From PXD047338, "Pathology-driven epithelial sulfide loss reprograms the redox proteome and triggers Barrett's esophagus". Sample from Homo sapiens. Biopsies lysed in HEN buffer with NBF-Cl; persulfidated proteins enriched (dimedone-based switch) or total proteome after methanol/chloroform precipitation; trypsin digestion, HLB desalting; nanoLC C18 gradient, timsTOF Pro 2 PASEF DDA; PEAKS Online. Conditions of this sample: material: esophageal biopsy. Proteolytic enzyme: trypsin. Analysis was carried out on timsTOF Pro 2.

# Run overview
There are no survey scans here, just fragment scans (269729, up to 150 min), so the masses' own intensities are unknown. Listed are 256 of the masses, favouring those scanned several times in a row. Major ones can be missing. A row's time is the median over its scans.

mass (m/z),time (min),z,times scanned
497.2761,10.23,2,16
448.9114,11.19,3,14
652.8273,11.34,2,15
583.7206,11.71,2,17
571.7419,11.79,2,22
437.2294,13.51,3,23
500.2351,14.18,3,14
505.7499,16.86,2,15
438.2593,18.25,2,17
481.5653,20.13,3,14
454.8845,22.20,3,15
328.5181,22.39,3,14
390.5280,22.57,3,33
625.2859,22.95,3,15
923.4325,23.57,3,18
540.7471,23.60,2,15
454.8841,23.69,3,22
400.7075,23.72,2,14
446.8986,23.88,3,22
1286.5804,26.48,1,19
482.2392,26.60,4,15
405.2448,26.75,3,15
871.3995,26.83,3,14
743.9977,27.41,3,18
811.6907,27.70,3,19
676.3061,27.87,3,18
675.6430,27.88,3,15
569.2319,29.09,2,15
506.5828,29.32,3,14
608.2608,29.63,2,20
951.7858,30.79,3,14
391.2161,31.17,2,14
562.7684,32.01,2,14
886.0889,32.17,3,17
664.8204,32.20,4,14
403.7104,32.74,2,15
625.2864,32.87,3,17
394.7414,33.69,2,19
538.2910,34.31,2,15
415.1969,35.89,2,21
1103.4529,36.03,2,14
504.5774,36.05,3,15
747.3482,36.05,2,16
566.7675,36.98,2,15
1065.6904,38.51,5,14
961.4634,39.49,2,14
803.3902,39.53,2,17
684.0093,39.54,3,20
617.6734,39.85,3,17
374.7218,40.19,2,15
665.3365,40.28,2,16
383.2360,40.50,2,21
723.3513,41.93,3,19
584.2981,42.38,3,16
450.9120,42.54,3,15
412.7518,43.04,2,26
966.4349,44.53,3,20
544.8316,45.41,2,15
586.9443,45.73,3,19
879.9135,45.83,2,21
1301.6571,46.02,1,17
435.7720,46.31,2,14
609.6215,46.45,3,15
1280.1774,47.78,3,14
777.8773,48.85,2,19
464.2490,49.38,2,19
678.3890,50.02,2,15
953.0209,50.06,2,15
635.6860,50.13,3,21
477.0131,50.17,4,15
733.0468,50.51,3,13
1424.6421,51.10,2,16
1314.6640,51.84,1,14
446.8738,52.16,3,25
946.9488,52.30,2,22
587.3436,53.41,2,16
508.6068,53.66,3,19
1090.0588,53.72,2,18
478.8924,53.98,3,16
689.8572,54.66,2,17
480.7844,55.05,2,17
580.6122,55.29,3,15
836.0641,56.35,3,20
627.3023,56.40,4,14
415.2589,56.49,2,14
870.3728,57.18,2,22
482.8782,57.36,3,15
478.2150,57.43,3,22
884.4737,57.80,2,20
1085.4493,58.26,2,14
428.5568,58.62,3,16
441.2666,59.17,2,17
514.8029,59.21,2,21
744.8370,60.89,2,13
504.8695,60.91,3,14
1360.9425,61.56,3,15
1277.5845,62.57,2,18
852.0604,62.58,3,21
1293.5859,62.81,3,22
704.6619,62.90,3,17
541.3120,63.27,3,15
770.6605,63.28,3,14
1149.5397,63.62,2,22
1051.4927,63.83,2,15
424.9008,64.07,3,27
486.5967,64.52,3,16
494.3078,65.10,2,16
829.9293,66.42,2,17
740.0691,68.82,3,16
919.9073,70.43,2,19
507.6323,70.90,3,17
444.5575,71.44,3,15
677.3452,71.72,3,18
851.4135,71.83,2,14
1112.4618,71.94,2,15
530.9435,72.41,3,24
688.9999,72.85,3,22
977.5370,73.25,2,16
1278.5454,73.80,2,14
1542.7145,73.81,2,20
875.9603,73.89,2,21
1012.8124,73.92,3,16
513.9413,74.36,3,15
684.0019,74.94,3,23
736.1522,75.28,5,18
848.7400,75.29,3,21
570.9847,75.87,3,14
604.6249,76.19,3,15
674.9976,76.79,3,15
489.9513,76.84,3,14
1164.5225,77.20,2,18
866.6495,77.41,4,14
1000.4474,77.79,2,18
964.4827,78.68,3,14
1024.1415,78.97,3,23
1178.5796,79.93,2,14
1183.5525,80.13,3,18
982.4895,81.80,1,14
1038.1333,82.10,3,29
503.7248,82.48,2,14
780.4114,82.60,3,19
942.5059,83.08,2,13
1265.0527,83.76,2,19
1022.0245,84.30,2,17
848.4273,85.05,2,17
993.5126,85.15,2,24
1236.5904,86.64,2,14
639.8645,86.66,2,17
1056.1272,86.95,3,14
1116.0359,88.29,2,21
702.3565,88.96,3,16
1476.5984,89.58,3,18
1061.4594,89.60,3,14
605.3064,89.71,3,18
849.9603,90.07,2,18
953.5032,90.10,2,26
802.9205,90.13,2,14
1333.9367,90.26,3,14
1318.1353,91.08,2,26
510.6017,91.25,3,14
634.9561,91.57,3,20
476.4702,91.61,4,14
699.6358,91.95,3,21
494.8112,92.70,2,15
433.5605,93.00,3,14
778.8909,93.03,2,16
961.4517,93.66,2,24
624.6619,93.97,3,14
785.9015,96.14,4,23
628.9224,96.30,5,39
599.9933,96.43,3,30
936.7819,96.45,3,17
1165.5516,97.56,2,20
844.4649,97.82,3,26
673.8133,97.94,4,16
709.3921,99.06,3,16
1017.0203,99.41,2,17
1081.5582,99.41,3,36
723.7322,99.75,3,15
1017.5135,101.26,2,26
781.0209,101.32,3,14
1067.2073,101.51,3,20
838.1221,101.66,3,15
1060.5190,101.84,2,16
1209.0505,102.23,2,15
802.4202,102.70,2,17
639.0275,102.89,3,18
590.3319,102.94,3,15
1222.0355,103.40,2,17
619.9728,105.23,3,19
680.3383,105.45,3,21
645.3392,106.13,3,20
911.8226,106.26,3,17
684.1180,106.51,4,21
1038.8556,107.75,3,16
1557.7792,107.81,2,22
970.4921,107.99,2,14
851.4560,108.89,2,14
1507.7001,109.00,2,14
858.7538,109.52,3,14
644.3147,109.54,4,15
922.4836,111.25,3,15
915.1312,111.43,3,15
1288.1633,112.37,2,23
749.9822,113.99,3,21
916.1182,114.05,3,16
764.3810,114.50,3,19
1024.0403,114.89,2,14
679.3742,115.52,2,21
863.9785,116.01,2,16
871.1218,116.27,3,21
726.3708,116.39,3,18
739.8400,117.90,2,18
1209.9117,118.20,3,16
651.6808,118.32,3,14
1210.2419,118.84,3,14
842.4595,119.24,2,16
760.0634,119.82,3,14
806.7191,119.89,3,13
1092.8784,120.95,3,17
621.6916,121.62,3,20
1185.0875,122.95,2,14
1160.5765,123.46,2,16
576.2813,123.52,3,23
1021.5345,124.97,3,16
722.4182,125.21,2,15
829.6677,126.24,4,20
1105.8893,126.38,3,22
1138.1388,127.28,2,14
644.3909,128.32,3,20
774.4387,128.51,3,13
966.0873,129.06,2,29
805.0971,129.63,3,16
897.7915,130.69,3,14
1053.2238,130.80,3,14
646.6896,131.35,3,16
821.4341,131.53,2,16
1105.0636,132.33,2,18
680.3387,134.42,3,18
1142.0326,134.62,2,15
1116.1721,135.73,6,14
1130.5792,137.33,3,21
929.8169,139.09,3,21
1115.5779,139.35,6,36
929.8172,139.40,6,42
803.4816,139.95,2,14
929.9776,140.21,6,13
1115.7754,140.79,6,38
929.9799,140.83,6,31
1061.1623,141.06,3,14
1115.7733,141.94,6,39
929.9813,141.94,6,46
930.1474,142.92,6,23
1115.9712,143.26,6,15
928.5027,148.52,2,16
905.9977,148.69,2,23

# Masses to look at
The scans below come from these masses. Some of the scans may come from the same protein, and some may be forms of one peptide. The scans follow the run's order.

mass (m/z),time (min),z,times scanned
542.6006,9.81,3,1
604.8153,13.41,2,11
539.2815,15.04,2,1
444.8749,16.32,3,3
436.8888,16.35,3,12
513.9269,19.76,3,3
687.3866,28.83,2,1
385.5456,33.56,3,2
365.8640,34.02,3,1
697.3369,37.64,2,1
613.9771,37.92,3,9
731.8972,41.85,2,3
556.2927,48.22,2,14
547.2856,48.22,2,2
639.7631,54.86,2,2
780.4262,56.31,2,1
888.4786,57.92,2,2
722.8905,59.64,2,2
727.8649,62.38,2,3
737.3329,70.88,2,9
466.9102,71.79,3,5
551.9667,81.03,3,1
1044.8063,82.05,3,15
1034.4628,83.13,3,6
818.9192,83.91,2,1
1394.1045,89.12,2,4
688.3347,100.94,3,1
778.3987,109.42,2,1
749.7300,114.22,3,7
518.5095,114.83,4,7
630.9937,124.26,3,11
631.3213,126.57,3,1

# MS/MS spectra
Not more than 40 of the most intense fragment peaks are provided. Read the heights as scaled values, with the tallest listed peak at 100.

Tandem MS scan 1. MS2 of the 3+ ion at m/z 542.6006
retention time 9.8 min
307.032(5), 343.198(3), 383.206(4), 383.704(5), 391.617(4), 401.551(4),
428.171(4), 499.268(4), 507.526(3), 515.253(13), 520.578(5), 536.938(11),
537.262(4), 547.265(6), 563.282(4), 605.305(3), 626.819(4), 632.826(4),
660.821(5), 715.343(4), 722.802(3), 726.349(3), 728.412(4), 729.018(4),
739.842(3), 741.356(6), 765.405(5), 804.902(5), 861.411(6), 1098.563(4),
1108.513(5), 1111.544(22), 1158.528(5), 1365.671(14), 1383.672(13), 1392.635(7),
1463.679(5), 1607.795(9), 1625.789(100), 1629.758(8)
Leading candidate: SRGVDLHEQSQQNK
How sure: 60%
Runners-up: none of these (40%)
Source protein: Ras-related protein Rab-5B (RAB5B, P61020), if the peptide is right
Interpreted peaks: 1111.54 -> y(9) | 1365.67 -> b(12) | 515.25 -> b(5) | 536.94 -> p-17^3 | 861.41 -> y(7) | 547.27 -> y(9)-18^2 | 765.41 -> b(7) | 499.27 -> y(4)-18 | 383.21 -> b(7)^2 | 715.34 -> y(6)-17

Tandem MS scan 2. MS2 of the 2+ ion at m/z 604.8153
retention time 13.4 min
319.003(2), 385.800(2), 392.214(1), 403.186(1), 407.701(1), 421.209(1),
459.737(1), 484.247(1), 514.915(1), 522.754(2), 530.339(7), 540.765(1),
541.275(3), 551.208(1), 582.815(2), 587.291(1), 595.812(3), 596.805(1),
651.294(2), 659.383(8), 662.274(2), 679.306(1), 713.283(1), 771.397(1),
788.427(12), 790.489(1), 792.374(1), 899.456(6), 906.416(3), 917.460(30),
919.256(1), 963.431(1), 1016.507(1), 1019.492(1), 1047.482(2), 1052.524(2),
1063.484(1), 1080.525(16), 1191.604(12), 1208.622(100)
Leading candidate: none found

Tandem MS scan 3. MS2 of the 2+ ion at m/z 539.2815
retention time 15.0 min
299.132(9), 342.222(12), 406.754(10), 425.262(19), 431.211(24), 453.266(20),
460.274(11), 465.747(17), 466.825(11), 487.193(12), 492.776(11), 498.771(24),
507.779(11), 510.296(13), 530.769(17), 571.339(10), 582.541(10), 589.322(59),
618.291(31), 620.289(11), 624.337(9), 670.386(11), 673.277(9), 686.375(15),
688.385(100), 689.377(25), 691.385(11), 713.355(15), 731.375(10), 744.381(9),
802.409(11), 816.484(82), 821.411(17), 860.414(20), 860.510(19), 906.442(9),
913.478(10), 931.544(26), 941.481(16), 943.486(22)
Leading candidate: M[+15.9949]NKVELEAK
How sure: 99%
Runners-up: none close
Source protein: Keratin, type II cytoskeletal 5 (KRT5, P13647) (or a close relative), a common contaminant
Interpreted peaks: 688.39 -> y(6) | 816.48 -> y(7) | 589.32 -> y(5) | 618.29 -> b(5) | 860.41 -> b(7) | 530.77 -> p-17^2 | 713.36 -> b(6)-18 | 460.27 -> y(4) | 670.39 -> y(6)-18 | 731.38 -> b(6)

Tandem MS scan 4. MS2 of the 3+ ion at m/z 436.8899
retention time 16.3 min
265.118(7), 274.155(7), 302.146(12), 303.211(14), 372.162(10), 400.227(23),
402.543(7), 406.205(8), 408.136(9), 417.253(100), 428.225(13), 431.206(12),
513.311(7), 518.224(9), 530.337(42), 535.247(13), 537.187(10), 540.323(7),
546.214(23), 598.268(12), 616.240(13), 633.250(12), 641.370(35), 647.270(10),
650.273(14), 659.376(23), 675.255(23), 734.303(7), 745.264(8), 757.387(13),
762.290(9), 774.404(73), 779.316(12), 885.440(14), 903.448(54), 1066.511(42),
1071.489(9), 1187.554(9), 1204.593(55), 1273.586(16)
Leading candidate: NKYEDEINKR
How sure: 99%
Runners-up: none close
Source protein: Keratin, type II cytoskeletal 5 (KRT5, P13647) (or a close relative), a common contaminant
Interpreted peaks: 417.25 -> y(3) | 774.40 -> y(6) | 903.45 -> y(7) | 1066.51 -> y(8) | 530.34 -> y(4) | 641.37 -> y(5)-18 | 659.38 -> y(5) | 400.23 -> y(3)-17 | 885.44 -> y(7)-18 | 650.27 -> b(5) | 303.21 -> y(2) | 535.25 -> b(4) | 431.21 -> p-17^3 | 633.25 -> b(5)-17 | 779.32 -> b(6) | 762.29 -> b(6)-17 | 518.22 -> b(4)-17 | 408.14 -> YED internal | 406.21 -> b(3) | 513.31 -> y(4)-17

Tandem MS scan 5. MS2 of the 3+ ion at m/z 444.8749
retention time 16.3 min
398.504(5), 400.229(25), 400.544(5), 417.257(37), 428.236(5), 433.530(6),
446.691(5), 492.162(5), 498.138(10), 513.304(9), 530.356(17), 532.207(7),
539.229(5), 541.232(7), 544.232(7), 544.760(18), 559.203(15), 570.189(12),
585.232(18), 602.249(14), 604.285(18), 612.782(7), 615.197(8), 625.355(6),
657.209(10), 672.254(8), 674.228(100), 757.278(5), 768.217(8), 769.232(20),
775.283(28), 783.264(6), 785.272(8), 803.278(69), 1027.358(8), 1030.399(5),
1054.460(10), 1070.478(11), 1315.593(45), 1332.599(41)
Compared with scan 4, the neutral mass is about 23.96 Da heavier. Shared peaks include that scan's y(3). Shifted by that mass: scan 4's b(4) to 559.20, b(5) to 674.23, b(6) to 803.28.
Leading candidate: NKYEDEINKR with an aluminium ion in place of three protons (+23.958 Da) (unlocalised)
How sure: 90%
Runners-up: none close
Source protein: Keratin, type II cytoskeletal 5 (KRT5, P13647) (or a close relative), a common contaminant
Interpreted peaks: 674.23 -> b(5) | 803.28 -> b(6) | 1332.60 -> p | 417.26 -> y(3) | 775.28 -> a(6) | 400.23 -> y(3)-17 | 559.20 -> b(4) | 657.21 -> b(5)-17 | 513.30 -> y(4)-17 | 785.27 -> b(6)-18 | 1030.40 -> b(8)

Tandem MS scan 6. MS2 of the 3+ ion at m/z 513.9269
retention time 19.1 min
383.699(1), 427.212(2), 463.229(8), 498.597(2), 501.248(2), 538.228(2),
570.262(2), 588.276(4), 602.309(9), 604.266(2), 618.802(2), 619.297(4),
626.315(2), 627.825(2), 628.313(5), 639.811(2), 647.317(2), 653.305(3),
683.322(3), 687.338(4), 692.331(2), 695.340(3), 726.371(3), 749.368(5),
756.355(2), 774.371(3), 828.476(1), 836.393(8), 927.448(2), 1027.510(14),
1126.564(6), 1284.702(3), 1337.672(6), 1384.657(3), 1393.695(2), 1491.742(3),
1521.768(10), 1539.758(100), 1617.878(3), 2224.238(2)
Leading candidate: [+42.0106]-SRQSSVSFRSGGSR
How sure: 99%
Runners-up: none close
Source protein: Keratin, type II cytoskeletal 5 (KRT5, P13647) (or a close relative), a common contaminant
Interpreted peaks: 1539.76 -> p | 602.31 -> y(6)-17 | 463.23 -> y(5) | 836.39 -> y(8)-17 | 1126.56 -> y(11) | 749.37 -> y(7)-17 | 619.30 -> y(12)-17^2 | 588.28 -> b(5) | 687.34 -> b(6) | 774.37 -> b(7) | 683.32 -> b(13)^2 | 639.81 -> b(12)^2 | 570.26 -> b(5)-18 | 501.25 -> b(4) | 756.36 -> b(7)-18 | 1393.70 -> y(13)-17 | 618.80 -> y(12)-18^2 | 627.83 -> y(12)^2 | 427.21 -> y(8)^2 | 383.70 -> y(7)^2

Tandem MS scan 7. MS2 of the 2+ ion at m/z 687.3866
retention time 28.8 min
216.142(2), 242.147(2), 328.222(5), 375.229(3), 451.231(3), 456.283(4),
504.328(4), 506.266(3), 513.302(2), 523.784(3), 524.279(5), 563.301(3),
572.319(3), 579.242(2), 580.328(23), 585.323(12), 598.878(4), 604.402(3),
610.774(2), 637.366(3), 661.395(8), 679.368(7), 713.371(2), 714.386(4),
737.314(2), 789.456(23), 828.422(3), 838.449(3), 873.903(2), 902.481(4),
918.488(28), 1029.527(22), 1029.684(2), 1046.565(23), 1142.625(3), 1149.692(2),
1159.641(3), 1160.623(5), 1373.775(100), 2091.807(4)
Leading candidate: TLLQEQGTKTVR
How sure: 99%
Runners-up: none close
Source protein: Keratin, type II cytoskeletal 5 (KRT5, P13647) (or a close relative), a common contaminant
Interpreted peaks: 1373.78 -> p | 918.49 -> y(8) | 580.33 -> y(10)^2 | 1046.57 -> y(9) | 789.46 -> y(7) | 1029.53 -> y(9)-17 | 585.32 -> b(5) | 661.40 -> y(6) | 328.22 -> b(3) | 456.28 -> b(4) | 1142.63 -> y(10)-17 | 523.78 -> y(9)^2 | 375.23 -> y(3) | 1159.64 -> y(10) | 242.15 -> LQ internal | 713.37 -> b(6)

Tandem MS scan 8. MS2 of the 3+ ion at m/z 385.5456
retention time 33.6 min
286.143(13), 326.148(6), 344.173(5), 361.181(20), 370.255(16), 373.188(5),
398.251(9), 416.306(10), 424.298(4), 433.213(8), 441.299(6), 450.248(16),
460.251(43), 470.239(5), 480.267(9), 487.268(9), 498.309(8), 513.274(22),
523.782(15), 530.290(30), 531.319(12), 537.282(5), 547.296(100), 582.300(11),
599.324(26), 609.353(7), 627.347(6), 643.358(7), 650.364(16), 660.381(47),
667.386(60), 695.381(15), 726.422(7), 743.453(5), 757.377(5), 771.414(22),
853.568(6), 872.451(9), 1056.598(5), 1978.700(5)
Leading candidate: RQLDS[-18.0106]IVGER
How sure: 85%
Runners-up: none of these (15%)
Source protein: Keratin, type II cytoskeletal 5 (KRT5, P13647) (or a close relative), a common contaminant
Interpreted peaks: 667.39 -> a(6) | 460.25 -> y(4) | 513.27 -> b(4) | 361.18 -> y(3) | 370.26 -> a(3) | 695.38 -> b(6) | 582.30 -> b(5) | 398.25 -> b(3) | 757.38 -> y(7)

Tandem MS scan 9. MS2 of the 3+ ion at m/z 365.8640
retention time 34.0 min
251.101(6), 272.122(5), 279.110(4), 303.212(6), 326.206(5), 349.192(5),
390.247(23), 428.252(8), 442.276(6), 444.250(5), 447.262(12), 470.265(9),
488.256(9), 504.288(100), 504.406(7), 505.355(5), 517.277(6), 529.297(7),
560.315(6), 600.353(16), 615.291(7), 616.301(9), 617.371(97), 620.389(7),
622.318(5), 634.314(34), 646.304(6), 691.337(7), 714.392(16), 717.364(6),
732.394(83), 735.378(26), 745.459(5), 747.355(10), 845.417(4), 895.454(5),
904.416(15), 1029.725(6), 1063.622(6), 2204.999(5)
Leading candidate: SLYN[+0.9840]LGGSKR
How sure: 99%
Runners-up: none close
Source protein: Keratin, type II cytoskeletal 5 (KRT5, P13647) (or a close relative), a common contaminant
Interpreted peaks: 504.29 -> y(5) | 617.37 -> y(6) | 732.39 -> y(7) | 390.25 -> y(3) | 600.35 -> y(6)-17 | 714.39 -> y(7)-18 | 447.26 -> y(4) | 303.21 -> y(2) | 895.45 -> y(8)

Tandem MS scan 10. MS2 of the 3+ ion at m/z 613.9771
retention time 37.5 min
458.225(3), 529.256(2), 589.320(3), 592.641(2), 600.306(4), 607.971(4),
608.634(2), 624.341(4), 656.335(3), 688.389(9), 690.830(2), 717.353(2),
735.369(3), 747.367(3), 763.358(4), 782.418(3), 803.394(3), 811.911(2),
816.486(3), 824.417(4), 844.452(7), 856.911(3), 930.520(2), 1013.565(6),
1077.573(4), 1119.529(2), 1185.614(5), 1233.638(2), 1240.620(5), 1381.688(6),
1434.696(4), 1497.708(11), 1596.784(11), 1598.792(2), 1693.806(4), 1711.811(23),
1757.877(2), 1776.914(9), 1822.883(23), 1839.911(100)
Against scan 3, this peptide measures about 762.36 Da heavier. Recurring here: that scan's y(5), y(6) and y(7).
Leading candidate: KDVDAAYM[+15.9949]NKVELEAK
How sure: 99%
Runners-up: none close
Source protein: Keratin, type II cytoskeletal 5 (KRT5, P13647) (or a close relative), a common contaminant
Interpreted peaks: 1839.91 -> p | 1711.81 -> y(15) | 1596.78 -> y(14) | 1497.71 -> y(13) | 688.39 -> y(6) | 1013.57 -> y(9)-64 | 1240.62 -> y(10) | 763.36 -> b(7) | 1693.81 -> b(15) | 600.31 -> b(6) | 607.97 -> p-18^3 | 1077.57 -> y(9) | 656.34 -> y(11)^2 | 816.49 -> y(7) | 589.32 -> y(5) | 747.37 -> b(13)^2 | 735.37 -> a(7) | 458.23 -> b(4) | 930.52 -> y(8) | 592.64 -> p-64^3 | 690.83 -> b(12)^2 | 529.26 -> b(5)

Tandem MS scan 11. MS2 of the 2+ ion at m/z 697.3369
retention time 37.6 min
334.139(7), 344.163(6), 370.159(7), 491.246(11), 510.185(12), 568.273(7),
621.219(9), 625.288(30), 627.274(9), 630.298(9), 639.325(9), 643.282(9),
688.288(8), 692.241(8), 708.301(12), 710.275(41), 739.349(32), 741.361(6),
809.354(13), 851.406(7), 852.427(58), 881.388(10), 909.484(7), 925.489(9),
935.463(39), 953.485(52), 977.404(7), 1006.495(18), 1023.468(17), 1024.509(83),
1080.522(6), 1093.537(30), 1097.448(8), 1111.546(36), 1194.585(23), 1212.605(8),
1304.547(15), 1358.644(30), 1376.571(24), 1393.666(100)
Leading candidate: RAQGPDGGLTASTY
How sure: 90%
Runners-up: none close
Source protein: Nicotinate phosphoribosyltransferase (NAPRT, Q6XQN6)
Interpreted peaks: 1393.67 -> p | 1024.51 -> b(11) | 852.43 -> b(9) | 953.49 -> b(10) | 935.46 -> b(10)-18 | 1111.55 -> b(12) | 739.35 -> b(8) | 1093.54 -> b(12)-18 | 1194.59 -> b(13)-18 | 1006.50 -> b(11)-18 | 925.49 -> a(10) | 1212.61 -> b(13) | 370.16 -> y(3)

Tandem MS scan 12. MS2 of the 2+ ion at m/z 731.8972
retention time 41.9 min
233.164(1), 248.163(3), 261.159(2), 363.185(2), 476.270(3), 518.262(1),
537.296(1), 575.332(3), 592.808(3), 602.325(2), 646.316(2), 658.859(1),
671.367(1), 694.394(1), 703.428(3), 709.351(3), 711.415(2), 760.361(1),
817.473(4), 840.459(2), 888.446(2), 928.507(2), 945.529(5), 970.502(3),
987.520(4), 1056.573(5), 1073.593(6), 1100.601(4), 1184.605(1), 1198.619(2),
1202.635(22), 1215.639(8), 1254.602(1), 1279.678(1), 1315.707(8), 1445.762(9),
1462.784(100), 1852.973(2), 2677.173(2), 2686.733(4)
Leading candidate: FLEQQNKVLDTK
How sure: 99%
Runners-up: none close
Source protein: Keratin, type II cytoskeletal 5 (KRT5, P13647) (or a close relative), a common contaminant
Interpreted peaks: 1462.78 -> p | 1202.64 -> y(10) | 1315.71 -> y(11) | 1215.64 -> b(10) | 1073.59 -> y(9) | 945.53 -> y(8) | 1056.57 -> y(9)-17 | 1100.60 -> b(9) | 817.47 -> y(7) | 987.52 -> b(8) | 476.27 -> y(4) | 575.33 -> y(5) | 592.81 -> y(10)-18^2 | 703.43 -> y(6) | 248.16 -> y(2) | 970.50 -> b(8)-17 | 928.51 -> y(8)-17 | 646.32 -> b(5) | 363.19 -> y(3) | 1198.62 -> b(10)-17 | 261.16 -> b(2) | 888.45 -> b(7) | 1184.61 -> y(10)-18 | 760.36 -> b(6) | 518.26 -> b(4) | 537.30 -> y(9)^2 | 233.16 -> a(2)

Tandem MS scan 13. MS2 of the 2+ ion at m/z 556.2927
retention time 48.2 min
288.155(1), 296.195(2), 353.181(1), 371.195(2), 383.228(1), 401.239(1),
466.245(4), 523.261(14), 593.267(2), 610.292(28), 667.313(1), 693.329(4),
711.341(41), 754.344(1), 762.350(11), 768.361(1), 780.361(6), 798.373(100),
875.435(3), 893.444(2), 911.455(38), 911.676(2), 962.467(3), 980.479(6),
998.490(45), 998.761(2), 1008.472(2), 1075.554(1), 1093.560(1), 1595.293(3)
Leading candidate: ISISTSGGSFR
How sure: 99%
Runners-up: none close
Source protein: Keratin, type II cytoskeletal 5 (KRT5, P13647) (or a close relative), a common contaminant
Interpreted peaks: 798.37 -> y(8) | 998.49 -> y(10) | 711.34 -> y(7) | 911.46 -> y(9) | 610.29 -> y(6) | 523.26 -> y(5) | 980.48 -> y(10)-18 | 780.36 -> y(8)-18 | 466.25 -> y(4) | 693.33 -> y(7)-18 | 296.20 -> b(3)-18 | 893.44 -> y(9)-18 | 593.27 -> y(6)-17 | 401.24 -> b(4) | 383.23 -> b(4)-18 | 288.16 -> SIS internal

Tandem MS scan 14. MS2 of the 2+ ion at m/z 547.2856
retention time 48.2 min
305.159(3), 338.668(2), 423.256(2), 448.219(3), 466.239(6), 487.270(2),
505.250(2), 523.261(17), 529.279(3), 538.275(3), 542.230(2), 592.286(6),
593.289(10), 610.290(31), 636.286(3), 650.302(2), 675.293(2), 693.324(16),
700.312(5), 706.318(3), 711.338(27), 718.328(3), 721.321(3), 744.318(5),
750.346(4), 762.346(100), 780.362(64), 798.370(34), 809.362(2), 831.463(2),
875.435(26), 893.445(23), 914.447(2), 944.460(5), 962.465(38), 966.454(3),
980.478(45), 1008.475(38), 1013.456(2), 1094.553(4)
Compared with scan 13, this peptide measures about 18.01 Da lighter. Shared peaks include scan 13's y(4), y(5), y(6) and y(7). Moved by the same mass: that scan's y(8) to 780.36, y(9) to 893.45, y(10) to 980.48.
Leading candidate: ISIS[-18.0106]TSGGSFR
How sure: 60%
Runners-up: ISIST[-18.0106]SGGSFR (25%); none of these (15%)
Source protein: Keratin, type II cytoskeletal 5 (KRT5, P13647) (or a close relative), a common contaminant
Interpreted peaks (top candidate): 762.35 -> y(8)-18 | 780.36 -> y(8) | 980.48 -> y(10) | 962.47 -> y(10)-18 | 610.29 -> y(6) | 711.34 -> y(7) | 875.44 -> y(9)-18 | 893.45 -> y(9) | 523.26 -> y(5) | 693.32 -> y(7)-18 | 466.24 -> y(4) | 592.29 -> y(6)-18 | 538.28 -> p-18^2 | 305.16 -> y(2)-17 | 505.25 -> y(5)-18

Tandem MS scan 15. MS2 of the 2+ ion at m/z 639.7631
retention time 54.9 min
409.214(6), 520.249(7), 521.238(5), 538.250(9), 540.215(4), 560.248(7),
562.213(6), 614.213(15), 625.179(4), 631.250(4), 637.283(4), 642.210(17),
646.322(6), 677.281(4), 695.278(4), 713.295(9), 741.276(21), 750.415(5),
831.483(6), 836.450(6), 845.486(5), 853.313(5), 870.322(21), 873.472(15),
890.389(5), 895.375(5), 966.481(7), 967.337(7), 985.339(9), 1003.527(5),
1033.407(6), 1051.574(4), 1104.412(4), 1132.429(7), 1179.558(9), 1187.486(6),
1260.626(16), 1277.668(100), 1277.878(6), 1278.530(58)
Leading candidate: NM[+15.9949]QDLVEDFK and an aluminium ion in place of three protons (+23.958 Da), position not fixed by the fragments
How sure: 90%
Runners-up: none close
Source protein: Keratin, type II cytoskeletal 5 (KRT5, P13647) (or a close relative), a common contaminant
Interpreted peaks: 1278.53 -> p | 741.28 -> b(6) | 870.32 -> b(7) | 642.21 -> b(5) | 614.21 -> a(5) | 985.34 -> b(8) | 538.25 -> y(4) | 520.25 -> y(4)-18 | 967.34 -> b(8)-18 | 1132.43 -> b(9) | 409.21 -> y(3) | 853.31 -> b(7)-17 | 750.42 -> y(6) | 631.25 -> p-17^2 | 625.18 -> b(5)-17 | 677.28 -> b(6)-64

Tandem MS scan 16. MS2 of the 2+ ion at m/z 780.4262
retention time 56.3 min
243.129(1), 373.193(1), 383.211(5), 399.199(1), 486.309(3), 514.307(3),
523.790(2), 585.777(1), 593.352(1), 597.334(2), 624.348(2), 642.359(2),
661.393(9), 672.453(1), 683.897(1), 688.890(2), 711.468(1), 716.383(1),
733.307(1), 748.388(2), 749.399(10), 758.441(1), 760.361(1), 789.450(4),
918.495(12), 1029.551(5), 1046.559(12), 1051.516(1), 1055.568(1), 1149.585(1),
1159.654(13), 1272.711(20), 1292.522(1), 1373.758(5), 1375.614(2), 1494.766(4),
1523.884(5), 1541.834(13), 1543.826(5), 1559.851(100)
Compared with scan 7, this peptide measures about 186.08 Da heavier. The peaks in common include scan 7's y(6), y(7), y(8), y(9), y(9)^2 and y(10). Moved by the same mass: scan 7's b(3) to 514.31 (b(4) here), b(4) to 642.36 (b(5) here).
Leading candidate: WTLLQEQGTKTVR
How sure: 99%
Runners-up: none close
Source protein: Keratin, type II cytoskeletal 5 (KRT5, P13647) (or a close relative), a common contaminant
Interpreted peaks: 1559.85 -> p | 1272.71 -> y(11) | 1159.65 -> y(10) | 918.50 -> y(8) | 1046.56 -> y(9) | 661.39 -> y(6) | 1029.55 -> y(9)-17 | 1373.76 -> y(12) | 383.21 -> b(3)-18 | 789.45 -> y(7) | 514.31 -> b(4) | 486.31 -> y(4)-17 | 523.79 -> y(9)^2 | 624.35 -> b(5)-18 | 642.36 -> b(5)

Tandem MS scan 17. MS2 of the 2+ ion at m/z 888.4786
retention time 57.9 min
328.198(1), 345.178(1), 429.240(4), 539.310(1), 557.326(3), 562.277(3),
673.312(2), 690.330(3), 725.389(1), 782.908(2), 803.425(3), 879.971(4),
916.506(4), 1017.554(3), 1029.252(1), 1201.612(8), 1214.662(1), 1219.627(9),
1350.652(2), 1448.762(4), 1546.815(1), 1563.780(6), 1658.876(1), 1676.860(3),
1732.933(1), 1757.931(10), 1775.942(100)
Leading candidate: VLDTKW[+15.9949]TLLQEQGTK
How sure: 90%
Runners-up: none close
Source protein: Keratin, type II cytoskeletal 5 (KRT5, P13647) (or a close relative), a common contaminant
Interpreted peaks: 1775.94 -> p | 1219.63 -> y(10) | 1201.61 -> y(10)-18 | 1563.78 -> y(13) | 879.97 -> p-17^2 | 916.51 -> y(8) | 1448.76 -> y(12) | 429.24 -> b(4) | 562.28 -> y(5) | 1017.55 -> y(9) | 1676.86 -> y(14) | 557.33 -> b(5) | 803.43 -> y(7) | 690.33 -> y(6) | 673.31 -> y(6)-17 | 1658.88 -> y(14)-18 | 539.31 -> b(5)-18 | 1214.66 -> b(10)

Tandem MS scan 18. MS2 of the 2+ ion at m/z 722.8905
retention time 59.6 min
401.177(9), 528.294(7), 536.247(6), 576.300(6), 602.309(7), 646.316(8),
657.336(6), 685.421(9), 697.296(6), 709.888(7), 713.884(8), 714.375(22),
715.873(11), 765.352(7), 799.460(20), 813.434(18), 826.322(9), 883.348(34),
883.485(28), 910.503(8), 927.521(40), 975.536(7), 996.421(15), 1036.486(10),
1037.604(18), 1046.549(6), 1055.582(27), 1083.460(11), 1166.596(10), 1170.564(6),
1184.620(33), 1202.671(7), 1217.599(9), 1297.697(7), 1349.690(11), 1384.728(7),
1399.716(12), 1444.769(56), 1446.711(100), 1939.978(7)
Leading candidate: FLEQQNKVLDT[-18.0106]K
How sure: 35%
Runners-up: FLEQQNKVLD[-18.0106]TK (25%); none of these (40%)
Source protein: Keratin, type II cytoskeletal 5 (KRT5, P13647) (or a close relative), a common contaminant, if the peptide is right
Interpreted peaks (top candidate): 1444.77 -> p | 927.52 -> y(8) | 1184.62 -> y(10) | 1055.58 -> y(9) | 714.38 -> p-17^2 | 799.46 -> y(7) | 685.42 -> y(6) | 713.88 -> p-18^2 | 910.50 -> y(8)-17 | 646.32 -> b(5) | 528.29 -> y(9)^2 | 1297.70 -> y(11)

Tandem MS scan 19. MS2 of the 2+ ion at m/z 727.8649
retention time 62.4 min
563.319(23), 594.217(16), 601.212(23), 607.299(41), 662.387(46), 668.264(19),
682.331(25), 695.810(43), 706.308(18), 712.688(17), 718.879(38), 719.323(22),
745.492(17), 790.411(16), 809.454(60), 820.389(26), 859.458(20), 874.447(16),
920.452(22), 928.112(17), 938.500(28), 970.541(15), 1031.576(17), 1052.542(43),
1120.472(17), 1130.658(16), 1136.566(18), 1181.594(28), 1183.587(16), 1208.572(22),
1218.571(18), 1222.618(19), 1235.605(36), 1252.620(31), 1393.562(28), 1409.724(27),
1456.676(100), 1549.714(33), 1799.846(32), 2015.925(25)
Leading candidate: TTAENEFVM[+15.9949]LK[+27.9949]K
How sure: 60%
Runners-up: TTAENEFVM[+15.9949]LKK[+27.9949] (30%)
Source protein: Keratin, type II cytoskeletal 5 (KRT5, P13647) (or a close relative), a common contaminant
Interpreted peaks (top candidate): 809.45 -> y(6) | 662.39 -> y(5) | 1052.54 -> y(8) | 1235.61 -> y(10)-17 | 1252.62 -> y(10) | 1181.59 -> y(9) | 938.50 -> y(7) | 563.32 -> y(4)

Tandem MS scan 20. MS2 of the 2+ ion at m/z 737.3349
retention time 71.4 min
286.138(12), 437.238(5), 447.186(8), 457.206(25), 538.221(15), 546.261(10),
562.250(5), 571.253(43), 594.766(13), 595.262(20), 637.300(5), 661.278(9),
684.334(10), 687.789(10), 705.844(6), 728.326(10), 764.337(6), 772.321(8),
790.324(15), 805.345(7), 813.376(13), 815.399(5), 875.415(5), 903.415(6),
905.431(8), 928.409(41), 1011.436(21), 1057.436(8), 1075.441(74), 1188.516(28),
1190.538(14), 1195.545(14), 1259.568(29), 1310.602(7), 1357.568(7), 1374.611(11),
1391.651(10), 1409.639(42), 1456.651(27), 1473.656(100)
Leading candidate: VDALM[+15.9949]DEINFM[+31.9898]K
How sure: 90%
Runners-up: none close
Source protein: Keratin, type II cytoskeletal 5 (KRT5, P13647) (or a close relative), a common contaminant
Interpreted peaks: 1473.66 -> p | 1075.44 -> y(8) | 571.25 -> y(4) | 928.41 -> y(7) | 1259.57 -> y(10) | 1188.52 -> y(9) | 457.21 -> y(3) | 1011.44 -> y(8)-64 | 790.32 -> b(7) | 538.22 -> y(8)^2 | 594.77 -> y(9)^2 | 813.38 -> y(6) | 286.14 -> b(3) | 1374.61 -> y(11) | 687.79 -> y(11)^2 | 728.33 -> p-18^2 | 546.26 -> b(5) | 684.33 -> y(5) | 661.28 -> b(6) | 772.32 -> b(7)-18 | 447.19 -> DALM[+15.9949] internal | 1057.44 -> y(8)-18 | 1357.57 -> y(11)-17 | 903.42 -> b(8) | 875.42 -> a(8)

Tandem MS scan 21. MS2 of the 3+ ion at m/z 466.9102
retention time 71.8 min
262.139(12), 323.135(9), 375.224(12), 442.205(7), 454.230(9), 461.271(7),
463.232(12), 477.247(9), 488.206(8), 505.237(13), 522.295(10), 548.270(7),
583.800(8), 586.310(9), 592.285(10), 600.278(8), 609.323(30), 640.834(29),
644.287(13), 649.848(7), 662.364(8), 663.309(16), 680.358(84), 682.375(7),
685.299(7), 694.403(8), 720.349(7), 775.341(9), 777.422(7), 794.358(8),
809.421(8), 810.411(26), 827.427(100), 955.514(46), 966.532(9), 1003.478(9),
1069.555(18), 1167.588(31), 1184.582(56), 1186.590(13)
Leading candidate: TLN[+0.9840]NKFASFIDK
How sure: 50%
Runners-up: TLNNQFASFIDK with an M+1 precursor (25%); TLNN[+0.9840]KFASFIDK (20%)
Source protein: Keratin, type II cytoskeletal 5 (KRT5, P13647) (or a close relative), a common contaminant, if the peptide is right
Interpreted peaks (top candidate): 827.43 -> y(7) | 680.36 -> y(6) | 1184.58 -> y(10) | 955.51 -> y(8) | 1167.59 -> y(10)-17 | 609.32 -> y(5) | 640.83 -> y(11)-17^2 | 810.41 -> y(7)-17 | 1069.56 -> y(9) | 505.24 -> N[+0.9840]NKF internal | 375.22 -> y(3) | 262.14 -> y(2) | 522.30 -> y(4) | 809.42 -> y(7)-18 | 583.80 -> y(10)-18^2 | 662.36 -> y(6)-18

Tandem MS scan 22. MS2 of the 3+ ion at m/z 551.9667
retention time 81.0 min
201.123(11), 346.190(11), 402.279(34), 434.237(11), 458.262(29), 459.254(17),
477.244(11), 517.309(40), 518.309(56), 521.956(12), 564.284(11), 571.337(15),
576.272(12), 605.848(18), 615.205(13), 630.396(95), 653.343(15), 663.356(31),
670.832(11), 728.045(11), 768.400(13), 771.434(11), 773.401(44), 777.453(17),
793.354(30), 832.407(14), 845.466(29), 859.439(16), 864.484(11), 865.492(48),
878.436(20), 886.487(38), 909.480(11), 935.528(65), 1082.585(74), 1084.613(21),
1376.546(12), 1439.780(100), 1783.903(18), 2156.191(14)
Leading candidate: TLNN[+0.9840]KFASFIDKVR
How sure: 90%
Runners-up: TLN[+0.9840]NKFASFIDKVR (5%)
Source protein: Keratin, type II cytoskeletal 5 (KRT5, P13647) (or a close relative), a common contaminant
Interpreted peaks (top candidate): 1439.78 -> y(12) | 630.40 -> y(5) | 1082.59 -> y(9) | 935.53 -> y(8) | 517.31 -> y(4) | 402.28 -> y(3) | 663.36 -> y(11)^2 | 605.85 -> y(10)^2 | 459.25 -> y(8)-18^2 | 777.45 -> y(6) | 859.44 -> b(8)-18 | 768.40 -> y(13)-17^2 | 864.48 -> y(7) | 434.24 -> KFAS internal

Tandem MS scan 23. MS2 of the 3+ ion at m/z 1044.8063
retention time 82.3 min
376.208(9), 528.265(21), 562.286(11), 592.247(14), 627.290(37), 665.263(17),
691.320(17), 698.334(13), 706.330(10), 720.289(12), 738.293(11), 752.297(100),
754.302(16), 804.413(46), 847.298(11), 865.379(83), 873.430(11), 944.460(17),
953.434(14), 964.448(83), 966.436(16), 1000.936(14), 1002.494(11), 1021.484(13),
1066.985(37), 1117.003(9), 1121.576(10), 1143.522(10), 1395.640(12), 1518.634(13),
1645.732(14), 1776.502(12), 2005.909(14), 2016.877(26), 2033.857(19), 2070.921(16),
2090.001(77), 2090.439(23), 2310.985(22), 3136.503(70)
Leading candidate: no confident match

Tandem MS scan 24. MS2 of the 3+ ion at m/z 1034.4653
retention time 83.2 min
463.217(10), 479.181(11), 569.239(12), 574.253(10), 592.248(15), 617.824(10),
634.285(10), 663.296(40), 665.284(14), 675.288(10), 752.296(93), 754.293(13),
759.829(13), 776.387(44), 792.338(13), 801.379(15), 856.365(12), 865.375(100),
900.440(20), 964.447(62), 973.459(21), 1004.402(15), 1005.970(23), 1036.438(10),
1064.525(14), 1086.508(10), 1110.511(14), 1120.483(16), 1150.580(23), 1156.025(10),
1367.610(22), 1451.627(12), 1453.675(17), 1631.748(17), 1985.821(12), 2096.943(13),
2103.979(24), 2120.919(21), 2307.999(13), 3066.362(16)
Leading candidate: MFFDAELSQ[-17.0265]MQTHVSDTSVVLSM[+15.9949]DNNR
How sure: 20%
Runners-up: MFFDAELSQMQ[-17.0265]THVSDTSVVLSM[+15.9949]DNNR (15%); none of these (65%)
Source protein: Keratin, type II cytoskeletal 5 (KRT5, P13647) (or a close relative), a common contaminant, if the peptide is right
Interpreted peaks (top candidate): 865.38 -> y(7) | 752.30 -> y(6) | 964.45 -> y(8) | 2120.92 -> b(19)-17 | 1453.68 -> y(13)

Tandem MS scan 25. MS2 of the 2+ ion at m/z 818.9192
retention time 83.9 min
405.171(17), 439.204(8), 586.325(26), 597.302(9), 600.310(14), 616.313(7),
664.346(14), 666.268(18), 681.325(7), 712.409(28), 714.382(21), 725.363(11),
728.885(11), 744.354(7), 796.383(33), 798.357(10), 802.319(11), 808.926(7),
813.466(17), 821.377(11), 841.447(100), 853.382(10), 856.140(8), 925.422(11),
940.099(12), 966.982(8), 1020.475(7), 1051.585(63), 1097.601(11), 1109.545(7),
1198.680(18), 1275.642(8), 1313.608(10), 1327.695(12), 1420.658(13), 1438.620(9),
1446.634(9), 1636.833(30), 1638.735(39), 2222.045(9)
Leading candidate: TVRQNLEPLFEQY
How sure: 90%
Runners-up: none close
Source protein: Keratin, type II cytoskeletal 5 (KRT5, P13647) (or a close relative), a common contaminant
Interpreted peaks: 841.45 -> b(7) | 1051.59 -> b(9) | 796.38 -> y(6) | 1636.83 -> p | 712.41 -> b(6) | 664.35 -> b(11)^2 | 1327.70 -> b(11) | 925.42 -> y(7) | 681.33 -> y(5)-18

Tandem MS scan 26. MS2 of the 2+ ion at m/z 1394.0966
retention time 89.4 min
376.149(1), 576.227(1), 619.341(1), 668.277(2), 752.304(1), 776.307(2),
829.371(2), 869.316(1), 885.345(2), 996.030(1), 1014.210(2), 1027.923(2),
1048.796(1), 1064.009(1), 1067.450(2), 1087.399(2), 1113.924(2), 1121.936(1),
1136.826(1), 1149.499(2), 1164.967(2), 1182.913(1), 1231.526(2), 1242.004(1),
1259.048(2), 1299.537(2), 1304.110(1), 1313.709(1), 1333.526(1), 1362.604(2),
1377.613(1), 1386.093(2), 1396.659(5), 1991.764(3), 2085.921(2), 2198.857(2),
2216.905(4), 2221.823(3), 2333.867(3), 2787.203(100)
Leading candidate: M[+15.9949]VEYEEAQAYADDNSLLFM[+15.9949]ETSAK
How sure: 60%
Runners-up: none of these (40%)
Source protein: Ras-related protein Rab-5B (RAB5B, P61020), if the peptide is right
Interpreted peaks: 2787.20 -> p | 1067.45 -> b(9) | 829.37 -> y(7) | 376.15 -> b(3)

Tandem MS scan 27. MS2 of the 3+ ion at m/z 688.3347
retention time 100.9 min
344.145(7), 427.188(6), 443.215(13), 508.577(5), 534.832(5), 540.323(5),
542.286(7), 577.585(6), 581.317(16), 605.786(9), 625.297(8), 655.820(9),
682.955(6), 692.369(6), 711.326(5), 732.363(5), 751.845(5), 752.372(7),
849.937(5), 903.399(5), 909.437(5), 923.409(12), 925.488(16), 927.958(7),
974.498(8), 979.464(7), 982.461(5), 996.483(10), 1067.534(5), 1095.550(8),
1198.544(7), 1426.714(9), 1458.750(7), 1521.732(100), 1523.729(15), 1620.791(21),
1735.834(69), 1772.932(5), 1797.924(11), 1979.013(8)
Leading candidate: DVLDVYIEHRLMM[+15.9949]EQR
How sure: 50%
Runners-up: DVLDVYIEHRLM[+15.9949]MEQR (40%)
Source protein: DNA replication licensing factor MCM7 (MCM7, P33993)
Interpreted peaks (top candidate): 1521.73 -> y(11) | 1735.83 -> y(13) | 1620.79 -> y(12) | 443.22 -> b(4) | 974.50 -> y(15)^2 | 542.29 -> b(5) | 752.37 -> y(11)-18^2

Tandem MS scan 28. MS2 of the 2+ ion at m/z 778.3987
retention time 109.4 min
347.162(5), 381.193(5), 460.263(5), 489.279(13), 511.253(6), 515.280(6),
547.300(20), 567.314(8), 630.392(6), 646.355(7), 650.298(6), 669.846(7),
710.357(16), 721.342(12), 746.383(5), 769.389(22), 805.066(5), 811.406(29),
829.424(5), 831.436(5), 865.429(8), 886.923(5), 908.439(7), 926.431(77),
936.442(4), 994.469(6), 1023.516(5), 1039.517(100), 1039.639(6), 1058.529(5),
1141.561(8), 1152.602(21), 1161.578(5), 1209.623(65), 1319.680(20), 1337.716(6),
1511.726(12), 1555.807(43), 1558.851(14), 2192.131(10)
Leading candidate: AFQGLLDTYSVWR
How sure: 99%
Runners-up: none close
Source protein: Nicotinate phosphoribosyltransferase (NAPRT, Q6XQN6)
Interpreted peaks: 1039.52 -> y(8) | 926.43 -> y(7) | 1209.62 -> y(10) | 811.41 -> y(6) | 769.39 -> p-18^2 | 1152.60 -> y(9) | 547.30 -> y(4) | 1319.68 -> y(11)-18 | 710.36 -> y(5) | 511.25 -> y(8)-18^2 | 460.26 -> y(3)

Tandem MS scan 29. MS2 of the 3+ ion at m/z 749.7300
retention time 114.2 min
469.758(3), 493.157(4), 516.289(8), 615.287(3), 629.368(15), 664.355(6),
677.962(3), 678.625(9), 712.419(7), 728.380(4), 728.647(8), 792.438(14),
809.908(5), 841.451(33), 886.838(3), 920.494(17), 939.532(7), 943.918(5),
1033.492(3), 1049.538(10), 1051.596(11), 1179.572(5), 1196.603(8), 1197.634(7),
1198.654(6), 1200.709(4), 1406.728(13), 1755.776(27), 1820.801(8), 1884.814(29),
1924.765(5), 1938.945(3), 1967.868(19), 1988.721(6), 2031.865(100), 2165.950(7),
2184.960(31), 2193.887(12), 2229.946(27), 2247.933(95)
Compared with scan 25, this peptide measures about 610.34 Da heavier. Recurring here: scan 25's b(6), b(7), b(9) and b(11)^2. Moved by the same mass: scan 25's y(6) to 1406.73 (y(11) here).
Leading candidate: TVRQNLEPLFEQYINNLR
How sure: 99%
Runners-up: none close
Source protein: Keratin, type II cytoskeletal 5 (KRT5, P13647) (or a close relative), a common contaminant
Interpreted peaks: 841.45 -> b(7) | 920.49 -> y(7) | 629.37 -> y(5) | 792.44 -> y(6) | 1406.73 -> y(11) | 1051.60 -> b(9) | 1049.54 -> y(8) | 516.29 -> y(4) | 1196.60 -> y(9) | 712.42 -> b(6) | 664.36 -> b(11)^2 | 1198.65 -> b(10) | 809.91 -> b(13)^2 | 1179.57 -> y(9)-17 | 728.38 -> b(12)^2 | 469.76 -> b(8)^2

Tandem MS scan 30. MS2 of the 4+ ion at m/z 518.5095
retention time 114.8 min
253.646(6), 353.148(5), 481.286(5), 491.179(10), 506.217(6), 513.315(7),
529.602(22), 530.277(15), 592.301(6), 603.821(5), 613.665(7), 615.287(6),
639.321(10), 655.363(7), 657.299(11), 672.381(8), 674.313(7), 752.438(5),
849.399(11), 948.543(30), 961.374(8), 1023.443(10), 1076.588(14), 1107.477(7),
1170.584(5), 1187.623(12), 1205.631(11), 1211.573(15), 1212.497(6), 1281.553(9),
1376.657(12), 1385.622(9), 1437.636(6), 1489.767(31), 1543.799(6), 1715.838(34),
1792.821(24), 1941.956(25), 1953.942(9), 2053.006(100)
Leading candidate: QNLEPLFEQYINNLRR, carrying an aluminium ion in place of three protons (+23.958 Da) at an undetermined site
How sure: 40%
Runners-up: none of these (60%)
Source protein: Keratin, type II cytoskeletal 5 (KRT5, P13647) (or a close relative), a common contaminant, if the peptide is right
Interpreted peaks: 1715.84 -> y(13) | 948.54 -> y(7) | 529.60 -> y(12)^3 | 1211.57 -> y(9)-18 | 1076.59 -> y(8) | 1376.66 -> y(10) | 672.38 -> y(5) | 655.36 -> y(5)-17

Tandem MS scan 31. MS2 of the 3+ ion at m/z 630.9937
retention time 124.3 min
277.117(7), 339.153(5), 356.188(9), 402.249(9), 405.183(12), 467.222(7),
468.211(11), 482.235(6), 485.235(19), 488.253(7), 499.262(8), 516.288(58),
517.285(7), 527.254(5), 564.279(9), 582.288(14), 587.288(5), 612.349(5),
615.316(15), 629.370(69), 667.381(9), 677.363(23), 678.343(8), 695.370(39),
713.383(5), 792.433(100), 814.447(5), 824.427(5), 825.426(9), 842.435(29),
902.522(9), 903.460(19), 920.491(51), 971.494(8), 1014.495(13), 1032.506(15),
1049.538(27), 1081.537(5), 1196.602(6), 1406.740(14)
Compared with scan 29, the neutral mass is about 356.21 Da lighter. Recurring here: scan 29's y(4), y(5), y(6), y(7), y(8), y(9) and y(11). Moved by the same mass: scan 29's b(7) to 485.24 (b(4) here), b(10) to 842.44 (b(7) here).
Leading candidate: QNLEPLFEQYINNLR
How sure: 99%
Runners-up: none close
Source protein: Keratin, type II cytoskeletal 5 (KRT5, P13647) (or a close relative), a common contaminant
Interpreted peaks: 792.43 -> y(6) | 629.37 -> y(5) | 516.29 -> y(4) | 920.49 -> y(7) | 695.37 -> b(6) | 842.44 -> b(7) | 1049.54 -> y(8) | 677.36 -> b(6)-18 | 903.46 -> y(7)-17 | 485.24 -> b(4) | 615.32 -> PLFEQ internal | 1032.51 -> y(8)-17 | 582.29 -> b(5) | 1406.74 -> y(11) | 468.21 -> b(4)-17 | 356.19 -> b(3) | 402.25 -> y(3) | 564.28 -> b(5)-18 | 499.26 -> y(4)-17 | 678.34 -> b(6)-17 | 467.22 -> b(4)-18 | 277.12 -> FE internal | 1196.60 -> y(9) | 1081.54 -> b(9)-18 | 814.45 -> a(7) | 612.35 -> y(5)-17 | 824.43 -> b(7)-18

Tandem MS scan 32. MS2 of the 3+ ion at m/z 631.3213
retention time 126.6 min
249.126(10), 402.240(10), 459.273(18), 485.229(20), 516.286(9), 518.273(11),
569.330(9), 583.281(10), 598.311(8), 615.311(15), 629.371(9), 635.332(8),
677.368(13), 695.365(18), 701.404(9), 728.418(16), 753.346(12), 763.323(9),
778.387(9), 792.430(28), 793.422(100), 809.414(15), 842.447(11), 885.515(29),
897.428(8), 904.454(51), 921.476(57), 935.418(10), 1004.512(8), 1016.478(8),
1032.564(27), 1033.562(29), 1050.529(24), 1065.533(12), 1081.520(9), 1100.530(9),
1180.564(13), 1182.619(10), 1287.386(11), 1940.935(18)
Against scan 31, the neutral mass is about 0.98 Da heavier. Recurring here: scan 31's b(4), b(6), b(7), y(3), y(4), y(5) and y(6). Shifted by that mass: scan 31's y(7) to 921.48, y(8) to 1050.53.
Leading candidate: QNLEPLFEQ[+0.9840]YINNLR
How sure: 95%
Runners-up: none close
Source protein: Keratin, type II cytoskeletal 5 (KRT5, P13647) (or a close relative), a common contaminant
Interpreted peaks: 921.48 -> y(7) | 904.45 -> y(7)-17 | 792.43 -> y(6) | 1050.53 -> y(8) | 485.23 -> b(4) | 695.37 -> b(6) | 1180.56 -> y(9)-17 | 677.37 -> b(6)-18 | 842.45 -> b(7) | 402.24 -> y(3) | 1100.53 -> b(9) | 629.37 -> y(5) | 516.29 -> y(4)

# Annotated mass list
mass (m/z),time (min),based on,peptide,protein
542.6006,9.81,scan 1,SRGVDLHEQSQQNK (uncertain),"RAB5B, if the peptide is right"
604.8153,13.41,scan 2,unassigned,-
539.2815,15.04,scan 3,M[+15.9949]NKVELEAK,"KRT5 (or a close relative), a contaminant"
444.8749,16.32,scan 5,NKYEDEINKR with an aluminium ion in place of three protons (+23.958 Da) (unlocalised),"KRT5 (or a close relative), a contaminant"
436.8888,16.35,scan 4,NKYEDEINKR,"KRT5 (or a close relative), a contaminant"
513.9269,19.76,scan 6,[+42.0106]-SRQSSVSFRSGGSR,"KRT5 (or a close relative), a contaminant"
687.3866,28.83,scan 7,TLLQEQGTKTVR,"KRT5 (or a close relative), a contaminant"
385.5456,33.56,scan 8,RQLDS[-18.0106]IVGER,"KRT5 (or a close relative), a contaminant"
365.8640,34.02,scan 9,SLYN[+0.9840]LGGSKR,"KRT5 (or a close relative), a contaminant"
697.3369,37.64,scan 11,RAQGPDGGLTASTY,NAPRT
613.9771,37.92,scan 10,KDVDAAYM[+15.9949]NKVELEAK,"KRT5 (or a close relative), a contaminant"
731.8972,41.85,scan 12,FLEQQNKVLDTK,"KRT5 (or a close relative), a contaminant"
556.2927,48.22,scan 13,ISISTSGGSFR,"KRT5 (or a close relative), a contaminant"
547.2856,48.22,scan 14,ISIS[-18.0106]TSGGSFR (site uncertain),"KRT5 (or a close relative), a contaminant"
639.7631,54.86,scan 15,NM[+15.9949]QDLVEDFK with an aluminium ion in place of three protons (+23.958 Da) (unlocalised),"KRT5 (or a close relative), a contaminant"
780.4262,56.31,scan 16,WTLLQEQGTKTVR,"KRT5 (or a close relative), a contaminant"
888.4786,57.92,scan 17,VLDTKW[+15.9949]TLLQEQGTK,"KRT5 (or a close relative), a contaminant"
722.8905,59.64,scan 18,FLEQQNKVLDT[-18.0106]K (only a guess),"KRT5 (or a close relative), a contaminant, if the peptide is right"
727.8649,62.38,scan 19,TTAENEFVM[+15.9949]LK[+27.9949]K (site uncertain),"KRT5 (or a close relative), a contaminant"
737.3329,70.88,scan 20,VDALM[+15.9949]DEINFM[+31.9898]K,"KRT5 (or a close relative), a contaminant"
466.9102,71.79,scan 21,TLN[+0.9840]NKFASFIDK (uncertain),"KRT5 (or a close relative), a contaminant, if the peptide is right"
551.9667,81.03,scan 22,TLNN[+0.9840]KFASFIDKVR (site uncertain),"KRT5 (or a close relative), a contaminant"
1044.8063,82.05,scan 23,unassigned,-
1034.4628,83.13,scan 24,MFFDAELSQ[-17.0265]MQTHVSDTSVVLSM[+15.9949]DNNR (only a guess),"KRT5 (or a close relative), a contaminant, if the peptide is right"
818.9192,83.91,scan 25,TVRQNLEPLFEQY,"KRT5 (or a close relative), a contaminant"
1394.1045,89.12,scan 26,M[+15.9949]VEYEEAQAYADDNSLLFM[+15.9949]ETSAK (uncertain),"RAB5B, if the peptide is right"
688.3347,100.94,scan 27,DVLDVYIEHRLMM[+15.9949]EQR (site uncertain),MCM7
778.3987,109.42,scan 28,AFQGLLDTYSVWR,NAPRT
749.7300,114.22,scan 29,TVRQNLEPLFEQYINNLR,"KRT5 (or a close relative), a contaminant"
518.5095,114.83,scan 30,"QNLEPLFEQYINNLRR and an aluminium ion in place of three protons (+23.958 Da), position not fixed by the fragments (only a guess)","KRT5 (or a close relative), a contaminant, if the peptide is right"
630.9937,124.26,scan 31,QNLEPLFEQYINNLR,"KRT5 (or a close relative), a contaminant"
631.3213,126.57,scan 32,QNLEPLFEQ[+0.9840]YINNLR,"KRT5 (or a close relative), a contaminant"

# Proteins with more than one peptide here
- Scans 3, 4, 5, 6, 7, 8, 9, 10, 12, 13, 14, 15, 16, 17, 19, 20, 22, 25, 29, 31 and 32: 18 peptides of Keratin, type II cytoskeletal 5 (KRT5, P13647), a common contaminant. These scans cover residues 2-15, 64-84, 174-237 and 246-304 of its 590 residues. 12 of the peptides could also come from a close relative. Scans 18, 21, 24 and 30 may belong here too.
- Scans 11 and 28: 2 peptides of Nicotinate phosphoribosyltransferase (NAPRT, Q6XQN6). These scans cover residues 172-185 and 282-294 of its 538 residues.